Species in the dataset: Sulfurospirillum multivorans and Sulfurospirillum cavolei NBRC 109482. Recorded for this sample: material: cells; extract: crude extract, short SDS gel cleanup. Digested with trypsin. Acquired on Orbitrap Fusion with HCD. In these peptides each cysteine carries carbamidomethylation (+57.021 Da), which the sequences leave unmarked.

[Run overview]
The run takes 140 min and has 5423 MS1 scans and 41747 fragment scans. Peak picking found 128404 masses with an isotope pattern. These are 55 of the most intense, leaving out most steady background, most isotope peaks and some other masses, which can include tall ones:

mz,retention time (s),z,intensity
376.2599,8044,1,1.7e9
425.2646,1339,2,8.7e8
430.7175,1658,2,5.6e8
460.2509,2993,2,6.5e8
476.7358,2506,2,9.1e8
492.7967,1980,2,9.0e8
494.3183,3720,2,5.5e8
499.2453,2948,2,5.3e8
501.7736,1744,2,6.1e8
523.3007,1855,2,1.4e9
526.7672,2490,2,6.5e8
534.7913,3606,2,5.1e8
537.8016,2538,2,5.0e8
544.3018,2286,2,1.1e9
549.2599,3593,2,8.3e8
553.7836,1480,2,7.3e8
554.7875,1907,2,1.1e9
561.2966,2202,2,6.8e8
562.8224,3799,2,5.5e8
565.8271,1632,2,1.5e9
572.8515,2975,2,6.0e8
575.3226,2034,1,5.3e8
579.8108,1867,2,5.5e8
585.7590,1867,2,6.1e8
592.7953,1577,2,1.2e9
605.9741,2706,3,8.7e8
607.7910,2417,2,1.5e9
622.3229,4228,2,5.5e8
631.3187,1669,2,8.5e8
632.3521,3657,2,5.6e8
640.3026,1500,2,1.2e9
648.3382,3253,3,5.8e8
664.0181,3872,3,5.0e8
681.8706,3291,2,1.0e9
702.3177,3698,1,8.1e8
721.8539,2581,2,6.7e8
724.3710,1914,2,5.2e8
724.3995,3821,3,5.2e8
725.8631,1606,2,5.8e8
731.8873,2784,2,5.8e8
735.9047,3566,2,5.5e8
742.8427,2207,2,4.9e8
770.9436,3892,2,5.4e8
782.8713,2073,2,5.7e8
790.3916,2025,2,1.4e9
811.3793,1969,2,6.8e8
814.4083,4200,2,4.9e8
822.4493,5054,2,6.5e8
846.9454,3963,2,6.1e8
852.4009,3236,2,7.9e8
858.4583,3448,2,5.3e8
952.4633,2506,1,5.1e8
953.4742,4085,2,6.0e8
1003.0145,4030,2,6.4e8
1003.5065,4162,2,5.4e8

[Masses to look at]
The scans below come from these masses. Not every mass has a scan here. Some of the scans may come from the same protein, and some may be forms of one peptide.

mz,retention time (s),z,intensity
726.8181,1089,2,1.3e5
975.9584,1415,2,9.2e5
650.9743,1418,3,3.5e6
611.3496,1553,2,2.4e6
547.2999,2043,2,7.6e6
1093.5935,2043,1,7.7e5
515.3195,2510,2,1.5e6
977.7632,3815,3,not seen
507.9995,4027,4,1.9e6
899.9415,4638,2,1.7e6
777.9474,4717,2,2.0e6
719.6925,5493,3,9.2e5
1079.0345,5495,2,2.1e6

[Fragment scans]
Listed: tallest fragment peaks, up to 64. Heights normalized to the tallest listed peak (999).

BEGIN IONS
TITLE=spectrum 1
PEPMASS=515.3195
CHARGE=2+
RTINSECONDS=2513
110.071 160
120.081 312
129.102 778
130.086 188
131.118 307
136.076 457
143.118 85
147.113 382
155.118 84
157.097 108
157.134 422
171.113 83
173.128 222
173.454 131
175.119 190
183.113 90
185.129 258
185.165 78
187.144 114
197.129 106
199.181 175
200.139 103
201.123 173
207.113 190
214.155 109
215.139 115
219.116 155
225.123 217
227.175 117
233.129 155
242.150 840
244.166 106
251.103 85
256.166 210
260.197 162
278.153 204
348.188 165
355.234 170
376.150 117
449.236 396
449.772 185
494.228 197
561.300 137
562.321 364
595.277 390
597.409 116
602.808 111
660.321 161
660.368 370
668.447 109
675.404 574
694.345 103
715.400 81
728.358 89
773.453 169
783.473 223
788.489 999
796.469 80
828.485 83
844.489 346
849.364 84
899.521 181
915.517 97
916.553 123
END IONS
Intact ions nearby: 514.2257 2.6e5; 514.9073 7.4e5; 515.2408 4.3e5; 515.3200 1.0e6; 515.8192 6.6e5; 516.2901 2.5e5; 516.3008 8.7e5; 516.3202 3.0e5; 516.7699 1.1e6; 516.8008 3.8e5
Peptide matches: {"IQILLTNSK": 0.99}
Peak assignments: 129.102 (y1-H2O), 130.086 (y1-NH3), 147.113 (y1), 214.155 (a2), 225.123 (y4^2+), 242.150 (b2), 348.188 (y3), 355.234 (b3), 449.236 (y4), 449.772 (y8-H2O^2+), 562.321 (y5), 675.404 (y6), 788.489 (y7), 899.521 (y8-NH3), 916.553 (y8)
Apparently also in the isolation window: AKDEFEEVTSEMK (3+), giving 200.139 (b2), 278.153 (y2), 494.228 (y4), 595.277 (y5), 694.345 (y6), 849.364 (b7)

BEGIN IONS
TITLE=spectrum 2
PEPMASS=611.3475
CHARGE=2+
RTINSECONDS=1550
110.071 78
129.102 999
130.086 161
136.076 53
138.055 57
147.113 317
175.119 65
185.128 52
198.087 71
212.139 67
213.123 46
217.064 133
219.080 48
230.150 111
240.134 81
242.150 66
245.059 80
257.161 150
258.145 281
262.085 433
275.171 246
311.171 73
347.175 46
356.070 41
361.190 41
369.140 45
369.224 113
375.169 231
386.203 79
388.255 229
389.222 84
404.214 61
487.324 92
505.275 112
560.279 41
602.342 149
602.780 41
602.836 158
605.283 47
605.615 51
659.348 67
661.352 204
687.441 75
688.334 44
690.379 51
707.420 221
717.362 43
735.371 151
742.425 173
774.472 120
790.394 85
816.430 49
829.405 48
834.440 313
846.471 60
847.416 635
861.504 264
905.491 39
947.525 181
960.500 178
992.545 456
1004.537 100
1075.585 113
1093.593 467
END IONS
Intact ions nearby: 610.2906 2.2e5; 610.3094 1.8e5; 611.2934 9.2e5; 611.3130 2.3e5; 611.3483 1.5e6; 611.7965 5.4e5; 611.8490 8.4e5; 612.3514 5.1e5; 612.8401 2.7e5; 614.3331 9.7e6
Peptide matches: {"KTMSSSLVLQK": 0.99}
Peak assignments: 129.102 (y1-H2O), 130.086 (y1-NH3), 147.113 (y1), 212.139 (b2-H2O), 213.123 (b2-NH3), 219.080 (int(MS)), 230.150 (b2), 242.150 (int(LQ)), 257.161 (y2-H2O), 258.145 (y2-NH3), 275.171 (y2), 361.190 (b3), 388.255 (y3), 487.324 (y4), 602.342 (parent-H2O^2+), 602.836 (parent-NH3^2+), 687.441 (y6), 717.362 (b7-H2O), 735.371 (b7), 774.472 (y7), 816.430 (b8-H2O), 834.440 (b8), 861.504 (y8), 947.525 (b9), 992.545 (y9), 1075.585 (b10), 1093.593 (y10)
Apparently also in the isolation window: M(+15.99)NIGEGSLEQK (2+), giving 262.085 (b2), 375.169 (b3), 404.214 (y3), 661.352 (y6), 790.394 (y7), 847.416 (y8), 960.500 (y9)

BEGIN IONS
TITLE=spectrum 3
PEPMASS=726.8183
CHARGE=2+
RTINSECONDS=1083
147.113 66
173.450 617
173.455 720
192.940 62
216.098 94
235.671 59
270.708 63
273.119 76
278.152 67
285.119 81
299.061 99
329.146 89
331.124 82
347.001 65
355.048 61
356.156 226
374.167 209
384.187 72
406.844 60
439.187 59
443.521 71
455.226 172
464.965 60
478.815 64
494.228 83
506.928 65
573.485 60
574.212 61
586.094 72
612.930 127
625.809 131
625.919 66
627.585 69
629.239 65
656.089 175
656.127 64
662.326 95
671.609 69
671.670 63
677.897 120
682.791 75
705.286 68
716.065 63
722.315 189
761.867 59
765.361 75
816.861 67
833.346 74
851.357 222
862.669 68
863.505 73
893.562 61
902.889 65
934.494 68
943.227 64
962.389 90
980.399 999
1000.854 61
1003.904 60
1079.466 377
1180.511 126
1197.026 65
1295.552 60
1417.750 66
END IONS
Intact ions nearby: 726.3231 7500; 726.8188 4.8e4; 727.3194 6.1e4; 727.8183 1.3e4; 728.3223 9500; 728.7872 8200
Peptide matches: {"ASNTVEENNSEMK": 0.99}
Peak assignments: 147.113 (y1), 273.119 (b3), 278.152 (y2), 331.124 (int(NSE)), 356.156 (b4-H2O), 374.167 (b4), 455.226 (b5-H2O), 494.228 (y4), 682.791 (y12-NH3^2+), 705.286 (y6-NH3), 722.315 (y6), 833.346 (y7-H2O), 851.357 (y7), 962.389 (y8-H2O), 980.399 (y8), 1079.466 (y9), 1180.511 (y10)

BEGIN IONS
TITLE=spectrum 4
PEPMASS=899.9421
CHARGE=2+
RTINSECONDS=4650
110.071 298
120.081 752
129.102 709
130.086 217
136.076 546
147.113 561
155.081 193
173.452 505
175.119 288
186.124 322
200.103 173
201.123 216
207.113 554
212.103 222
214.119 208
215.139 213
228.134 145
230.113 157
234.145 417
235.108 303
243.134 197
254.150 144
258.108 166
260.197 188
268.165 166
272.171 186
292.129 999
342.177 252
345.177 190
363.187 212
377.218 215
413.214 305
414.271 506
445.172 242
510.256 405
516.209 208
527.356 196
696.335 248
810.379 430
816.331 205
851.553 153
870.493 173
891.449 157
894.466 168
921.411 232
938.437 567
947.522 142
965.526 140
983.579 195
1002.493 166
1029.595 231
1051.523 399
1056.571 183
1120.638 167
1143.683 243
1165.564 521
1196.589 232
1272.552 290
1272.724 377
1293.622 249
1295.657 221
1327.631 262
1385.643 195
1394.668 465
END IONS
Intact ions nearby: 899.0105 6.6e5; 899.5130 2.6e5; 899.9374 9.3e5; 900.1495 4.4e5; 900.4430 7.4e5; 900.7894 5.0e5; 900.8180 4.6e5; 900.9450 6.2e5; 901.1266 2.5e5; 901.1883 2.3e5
Peptide matches: {"SFGLTQNIQNWFESK": 0.99}
Peak assignments: 120.081 (immonium F), 129.102 (y1-H2O), 130.086 (y1-NH3), 147.113 (y1), 207.113 (a2), 212.103 (int(TQ-H2O)), 215.139 (int(LT)), 228.134 (int(NI)), 230.113 (int(TQ)), 234.145 (y2), 235.108 (b2), 292.129 (b3), 345.177 (y3-H2O), 363.187 (y3), 510.256 (y4), 696.335 (y5), 810.379 (y6), 921.411 (y7-NH3), 938.437 (y7), 1051.523 (y8), 1165.564 (y9), 1293.622 (y10), 1394.668 (y11)

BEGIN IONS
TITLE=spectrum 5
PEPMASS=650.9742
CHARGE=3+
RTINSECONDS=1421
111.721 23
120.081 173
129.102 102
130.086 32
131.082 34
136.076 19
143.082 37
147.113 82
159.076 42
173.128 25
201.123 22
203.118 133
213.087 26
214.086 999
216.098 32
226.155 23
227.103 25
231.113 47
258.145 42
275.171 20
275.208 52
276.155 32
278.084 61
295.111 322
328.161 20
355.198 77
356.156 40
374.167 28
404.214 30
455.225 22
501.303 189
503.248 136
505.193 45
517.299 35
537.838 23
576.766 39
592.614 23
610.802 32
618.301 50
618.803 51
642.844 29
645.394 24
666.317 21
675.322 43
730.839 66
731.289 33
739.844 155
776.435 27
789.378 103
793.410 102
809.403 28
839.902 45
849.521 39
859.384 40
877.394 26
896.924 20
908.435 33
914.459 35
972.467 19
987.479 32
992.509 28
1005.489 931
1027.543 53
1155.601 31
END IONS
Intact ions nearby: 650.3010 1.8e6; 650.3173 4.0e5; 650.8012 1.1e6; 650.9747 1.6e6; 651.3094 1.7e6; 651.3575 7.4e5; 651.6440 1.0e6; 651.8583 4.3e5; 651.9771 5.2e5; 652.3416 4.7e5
Compared with scan 3, the neutral mass is about 498.28 Da heavier. Shared peaks include that scan's b4 and y1. Moved by the same mass: that scan's y2 to 776.435 (y6 here), y4 to 992.509 (y8 here).
Peptide matches: {"ASNTVEENNSEMKIQEK": 0.99}
Peak assignments: 129.102 (y1-H2O), 130.086 (y1-NH3), 131.082 (a2), 147.113 (y1), 159.076 (b2), 258.145 (y2-H2O), 276.155 (y2), 356.156 (b4-H2O), 374.167 (b4), 404.214 (y3), 455.225 (b5-H2O), 517.299 (y4), 610.802 (y10^2+), 645.394 (y5), 666.317 (y11-H2O^2+), 675.322 (y11^2+), 730.839 (y12-H2O^2+), 739.844 (y12^2+), 776.435 (y6), 789.378 (y13^2+), 839.902 (y14^2+), 896.924 (y15^2+), 992.509 (y8)
Apparently also in the isolation window: FM(+15.99)PDYEPEKK (2+), giving 275.208 (y2), 295.111 (b2), 501.303 (y4), 793.410 (y6), 908.435 (y7), 1005.489 (y8)

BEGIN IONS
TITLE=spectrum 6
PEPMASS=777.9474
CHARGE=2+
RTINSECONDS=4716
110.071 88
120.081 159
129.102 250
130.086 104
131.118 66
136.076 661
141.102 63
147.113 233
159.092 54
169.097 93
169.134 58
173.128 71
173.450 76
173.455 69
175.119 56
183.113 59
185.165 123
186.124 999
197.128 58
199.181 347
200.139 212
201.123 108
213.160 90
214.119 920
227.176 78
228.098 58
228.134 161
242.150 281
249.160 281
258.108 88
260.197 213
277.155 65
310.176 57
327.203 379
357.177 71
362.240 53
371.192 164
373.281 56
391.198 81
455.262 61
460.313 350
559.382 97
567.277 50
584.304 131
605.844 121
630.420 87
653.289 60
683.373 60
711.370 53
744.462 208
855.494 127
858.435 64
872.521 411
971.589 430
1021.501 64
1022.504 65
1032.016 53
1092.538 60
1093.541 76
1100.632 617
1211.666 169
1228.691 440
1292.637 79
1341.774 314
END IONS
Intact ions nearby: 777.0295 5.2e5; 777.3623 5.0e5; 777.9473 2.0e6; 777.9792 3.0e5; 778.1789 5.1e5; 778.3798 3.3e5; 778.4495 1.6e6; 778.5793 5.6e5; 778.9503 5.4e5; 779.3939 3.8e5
Peptide matches: {"NVLQEVQNAVSIIK": 0.99}
Peak assignments: 129.102 (y1-H2O), 130.086 (y1-NH3), 147.113 (y1), 173.128 (int(SI-CO)), 183.113 (int(SI-H2O)), 185.165 (int(VL-CO)), 186.124 (a2), 200.139 (int(VQ-CO)), 201.123 (int(SI)), 213.160 (int(VL)), 214.119 (b2), 228.134 (int(VQ)), 242.150 (int(LQ)), 258.108 (int(QE)), 260.197 (y2), 310.176 (b3-NH3), 327.203 (b3), 357.177 (int(QEV)), 371.192 (int(LQE)), 373.281 (y3), 455.262 (b4), 460.313 (y4), 559.382 (y5), 567.277 (b5-NH3), 584.304 (b5), 605.844 (y11-H2O^2+), 630.420 (y6), 683.373 (b6), 744.462 (y7), 855.494 (y8-NH3), 872.521 (y8), 971.589 (y9), 1100.632 (y10), 1211.666 (y11-NH3), 1228.691 (y11), 1341.774 (y12)
Apparently also in the isolation window: IIGDETDMYAQAYFAYDSKK (3+), giving 227.176 (b2), 362.240 (y3), 711.370 (y6), 858.435 (y7), 1021.501 (y8), 1092.538 (y9)

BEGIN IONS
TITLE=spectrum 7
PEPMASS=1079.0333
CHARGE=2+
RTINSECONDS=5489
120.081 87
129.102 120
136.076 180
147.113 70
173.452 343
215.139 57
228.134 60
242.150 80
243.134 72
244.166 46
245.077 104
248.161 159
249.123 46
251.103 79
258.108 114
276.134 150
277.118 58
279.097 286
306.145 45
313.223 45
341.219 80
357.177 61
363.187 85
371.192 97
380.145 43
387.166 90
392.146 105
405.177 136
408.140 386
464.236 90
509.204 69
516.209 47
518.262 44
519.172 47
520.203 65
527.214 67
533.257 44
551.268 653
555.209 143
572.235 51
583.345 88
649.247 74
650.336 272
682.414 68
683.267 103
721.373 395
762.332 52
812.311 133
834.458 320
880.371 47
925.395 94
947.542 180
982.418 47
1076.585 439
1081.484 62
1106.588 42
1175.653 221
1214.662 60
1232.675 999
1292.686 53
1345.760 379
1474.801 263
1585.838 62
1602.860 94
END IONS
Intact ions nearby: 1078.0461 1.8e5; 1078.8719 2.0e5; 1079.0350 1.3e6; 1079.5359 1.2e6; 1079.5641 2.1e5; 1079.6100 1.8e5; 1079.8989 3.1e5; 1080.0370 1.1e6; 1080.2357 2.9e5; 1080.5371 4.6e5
Peptide matches: {"YDEFQELGVEILAVSTDTK": 0.99}
Peak assignments: 120.081 (immonium F), 129.102 (y1-H2O), 136.076 (immonium Y), 147.113 (y1), 215.139 (int(EL-CO)), 243.134 (int(EL)), 245.077 (int(DE)), 248.161 (y2), 249.123 (int(EF-CO)), 251.103 (a2), 258.108 (int(QE)), 276.134 (int(FQ)), 277.118 (int(EF)), 279.097 (b2), 363.187 (y3), 371.192 (int(QEL)), 380.145 (a3), 387.166 (int(EFQ-H2O)), 392.146 (int(DEF)), 405.177 (int(EFQ)), 408.140 (b3), 464.236 (y4), 518.262 (int(FQEL)), 520.203 (int(DEFQ)), 527.214 (a4), 533.257 (y5-H2O), 551.268 (y5), 555.209 (b4), 650.336 (y6), 683.267 (b5), 721.373 (y7), 812.311 (b6), 834.458 (y8), 925.395 (b7), 947.542 (y9), 982.418 (b8), 1076.585 (y10), 1081.484 (b9), 1175.653 (y11), 1214.662 (y12-H2O), 1232.675 (y12), 1345.760 (y13), 1474.801 (y14), 1585.838 (y15-NH3), 1602.860 (y15)

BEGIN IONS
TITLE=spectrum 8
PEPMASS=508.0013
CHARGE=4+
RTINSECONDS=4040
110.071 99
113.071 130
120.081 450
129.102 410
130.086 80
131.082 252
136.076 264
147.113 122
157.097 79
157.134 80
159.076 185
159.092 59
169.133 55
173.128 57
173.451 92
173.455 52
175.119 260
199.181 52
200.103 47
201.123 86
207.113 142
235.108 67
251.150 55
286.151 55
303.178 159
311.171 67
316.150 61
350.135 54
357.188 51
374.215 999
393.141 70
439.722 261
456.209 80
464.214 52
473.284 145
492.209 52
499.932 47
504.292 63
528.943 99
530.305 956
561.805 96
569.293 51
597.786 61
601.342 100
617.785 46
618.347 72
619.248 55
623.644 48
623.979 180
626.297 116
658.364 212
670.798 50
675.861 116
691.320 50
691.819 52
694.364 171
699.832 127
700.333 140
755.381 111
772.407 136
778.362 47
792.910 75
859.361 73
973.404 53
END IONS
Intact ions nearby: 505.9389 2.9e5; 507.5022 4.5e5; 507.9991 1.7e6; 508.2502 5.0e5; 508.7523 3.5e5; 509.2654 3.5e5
Peptide matches: no peptide assigned

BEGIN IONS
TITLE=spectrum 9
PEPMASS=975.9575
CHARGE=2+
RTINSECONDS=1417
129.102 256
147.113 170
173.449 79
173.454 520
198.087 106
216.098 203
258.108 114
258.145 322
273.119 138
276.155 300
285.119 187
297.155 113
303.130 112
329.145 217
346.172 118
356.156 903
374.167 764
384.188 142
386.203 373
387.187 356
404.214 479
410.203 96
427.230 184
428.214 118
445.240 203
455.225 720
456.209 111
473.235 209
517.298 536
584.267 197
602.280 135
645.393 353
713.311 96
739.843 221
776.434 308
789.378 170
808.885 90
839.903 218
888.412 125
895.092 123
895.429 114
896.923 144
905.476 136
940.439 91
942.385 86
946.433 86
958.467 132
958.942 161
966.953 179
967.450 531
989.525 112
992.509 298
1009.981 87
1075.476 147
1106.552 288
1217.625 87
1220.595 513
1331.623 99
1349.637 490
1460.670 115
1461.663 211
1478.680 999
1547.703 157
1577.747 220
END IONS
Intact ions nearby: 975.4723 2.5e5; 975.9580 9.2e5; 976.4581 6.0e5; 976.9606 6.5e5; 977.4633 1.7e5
Same neutral mass as scan 5, in a different charge state and at about the same time. Shared peaks include that scan's y4, y5, y6, y8, y12^2+, y13^2+, y14^2+ and y15^2+.
Peptide matches: {"ASNTVEENNSEMKIQEK": 0.99}
Peak assignments: 129.102 (y1-H2O), 147.113 (y1), 198.087 (int(NT-H2O)), 216.098 (int(NT)), 258.108 (int(QE)), 258.145 (y2-H2O), 273.119 (b3), 276.155 (y2), 285.119 (int(SNT-H2O)), 303.130 (int(SNT)), 346.172 (a4), 356.156 (b4-H2O), 374.167 (b4), 386.203 (y3-H2O), 387.187 (y3-NH3), 404.214 (y3), 445.240 (a5), 455.225 (b5-H2O), 456.209 (b5-NH3), 473.235 (b5), 517.298 (y4), 584.267 (b6-H2O), 602.280 (b6), 645.393 (y5), 713.311 (b7-H2O), 739.843 (y12^2+), 776.434 (y6), 789.378 (y13^2+), 839.903 (y14^2+), 888.412 (y15-NH3^2+), 896.923 (y15^2+), 905.476 (y7), 940.439 (y16^2+), 942.385 (b9-NH3), 966.953 (parent-H2O^2+), 967.450 (parent-NH3^2+), 992.509 (y8), 1106.552 (y9), 1220.595 (y10), 1331.623 (y11-H2O), 1349.637 (y11), 1460.670 (y12-H2O), 1461.663 (y12-NH3), 1478.680 (y12), 1547.703 (b14), 1577.747 (y13)

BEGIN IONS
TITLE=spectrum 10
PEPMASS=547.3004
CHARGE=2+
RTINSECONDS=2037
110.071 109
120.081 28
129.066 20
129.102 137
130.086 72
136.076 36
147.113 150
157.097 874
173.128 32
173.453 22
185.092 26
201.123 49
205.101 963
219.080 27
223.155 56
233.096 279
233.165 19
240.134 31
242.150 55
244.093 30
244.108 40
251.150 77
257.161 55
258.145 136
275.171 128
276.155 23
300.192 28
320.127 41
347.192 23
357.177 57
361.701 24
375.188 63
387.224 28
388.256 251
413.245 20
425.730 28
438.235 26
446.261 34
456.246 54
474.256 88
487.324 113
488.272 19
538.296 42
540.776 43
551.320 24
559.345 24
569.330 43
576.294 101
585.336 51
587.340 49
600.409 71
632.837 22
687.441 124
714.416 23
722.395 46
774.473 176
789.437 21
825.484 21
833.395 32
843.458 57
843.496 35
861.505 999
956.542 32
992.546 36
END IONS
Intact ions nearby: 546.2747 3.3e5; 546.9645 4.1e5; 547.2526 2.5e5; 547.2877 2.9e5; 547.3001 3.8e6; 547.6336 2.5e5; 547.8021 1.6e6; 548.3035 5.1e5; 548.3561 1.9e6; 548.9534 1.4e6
Relative to scan 2, this peptide measures about 128.09 Da lighter. Recurring here: scan 2's y1, y2, y3, y4, y6, y7, y8 and y9. Moved by the same mass: scan 2's b3 to 233.096 (b2 here).
Peptide matches: {"TMSSSLVLQK": 0.99}
Peak assignments: 129.102 (y1-H2O), 130.086 (y1-NH3), 147.113 (y1), 173.128 (int(SL-CO)), 201.123 (int(SL)), 205.101 (a2), 219.080 (int(MS)), 233.096 (b2), 242.150 (int(LQ)), 257.161 (y2-H2O), 258.145 (y2-NH3), 275.171 (y2), 300.192 (int(SLV)), 320.127 (b3), 375.188 (int(SSSL)), 387.224 (int(SSLV)), 388.256 (y3), 487.324 (y4), 538.296 (parent-H2O^2+), 600.409 (y5), 687.441 (y6), 774.473 (y7), 843.496 (y8-H2O), 861.505 (y8), 992.546 (y9)
Apparently also in the isolation window: LRDTVHQTEALVEK (3+), giving 276.155 (y2), 559.345 (y5), 585.336 (b5), 722.395 (b6), 789.437 (y7)

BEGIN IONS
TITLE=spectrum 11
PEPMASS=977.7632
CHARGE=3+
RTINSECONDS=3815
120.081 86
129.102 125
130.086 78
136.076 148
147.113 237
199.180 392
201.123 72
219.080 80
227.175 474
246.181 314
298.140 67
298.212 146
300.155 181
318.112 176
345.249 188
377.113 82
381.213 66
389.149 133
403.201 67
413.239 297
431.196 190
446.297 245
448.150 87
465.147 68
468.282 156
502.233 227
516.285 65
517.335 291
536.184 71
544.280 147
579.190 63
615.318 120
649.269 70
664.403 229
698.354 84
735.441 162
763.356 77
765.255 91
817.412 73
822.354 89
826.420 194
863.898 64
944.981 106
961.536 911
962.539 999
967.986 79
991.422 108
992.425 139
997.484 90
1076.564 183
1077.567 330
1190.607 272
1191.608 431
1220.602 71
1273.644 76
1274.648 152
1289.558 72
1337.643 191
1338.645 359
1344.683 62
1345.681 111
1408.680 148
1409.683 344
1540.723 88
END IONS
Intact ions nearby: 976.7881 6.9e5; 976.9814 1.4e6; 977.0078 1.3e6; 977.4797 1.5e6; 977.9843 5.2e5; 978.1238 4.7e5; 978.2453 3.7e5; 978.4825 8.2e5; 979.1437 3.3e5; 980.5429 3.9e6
Peptide matches: {"HTDPNWAPSPEQEEANMPYQMMLSK": 0.40, "other": 0.60}
Peak assignments: 129.102 (y1-H2O), 130.086 (y1-NH3), 136.076 (immonium Y), 147.113 (y1), 822.354 (b7), 997.484 (y8), 1289.558 (y22^2+)
Apparently also in the isolation window: ILADMAM(+15.99)NDPEAFATVVK (2+), giving 227.175 (b2), 246.181 (y2), 298.212 (b3), 345.249 (y3), 413.239 (b4), 446.297 (y4), 517.335 (y5), 544.280 (b5), 615.318 (b6), 664.403 (y6), 735.441 (y7), 961.536 (y9), 991.422 (b9), 1076.564 (y10), 1190.607 (y11), 1337.643 (y12), 1408.680 (y13)

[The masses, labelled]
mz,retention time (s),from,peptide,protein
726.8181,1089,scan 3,ASNTVEENNSEMK,Alkyl hydroperoxide reductase C (A0AA86APB6)
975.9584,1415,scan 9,ASNTVEENNSEMKIQEK,Alkyl hydroperoxide reductase C (A0AA86APB6)
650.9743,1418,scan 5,ASNTVEENNSEMKIQEK,Alkyl hydroperoxide reductase C (A0AA86APB6)
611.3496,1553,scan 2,KTMSSSLVLQK,Alkyl hydroperoxide reductase C (A0AA86APB6)
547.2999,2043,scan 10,TMSSSLVLQK,Alkyl hydroperoxide reductase C (A0AA86APB6)
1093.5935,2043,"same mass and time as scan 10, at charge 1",TMSSSLVLQK,Alkyl hydroperoxide reductase C (A0AA86APB6)
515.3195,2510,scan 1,IQILLTNSK,Methyl-accepting chemotaxis protein (A0AA86ALR1)
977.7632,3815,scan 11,HTDPNWAPSPEQEEANMPYQMMLSK (only a guess),"Methyl-accepting chemotaxis protein (A0AA86ALR1), if the peptide is right"
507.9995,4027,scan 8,unassigned,-
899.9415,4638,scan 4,SFGLTQNIQNWFESK,Methyl-accepting chemotaxis protein (A0AA86ALR1)
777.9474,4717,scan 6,NVLQEVQNAVSIIK,Methyl-accepting chemotaxis protein (A0AA86ALR1)
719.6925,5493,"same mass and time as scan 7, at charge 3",YDEFQELGVEILAVSTDTK,Alkyl hydroperoxide reductase C (A0AA86APB6)
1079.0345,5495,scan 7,YDEFQELGVEILAVSTDTK,Alkyl hydroperoxide reductase C (A0AA86APB6)

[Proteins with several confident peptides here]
- Scans 1, 4 and 6: 3 peptides of Methyl-accepting chemotaxis protein (SMUL_1519, A0AA86ALR1). These scans cover residues 61-75, 361-369 and 409-422 of its 643 residues. Scan 11 may belong here too.
- Scans 2, 3, 5, 7, 9 and 10: 5 peptides of Alkyl hydroperoxide reductase C (SMUL_3225, A0AA86APB6). These scans cover residues 12-39 and 92-110 of its 234 residues.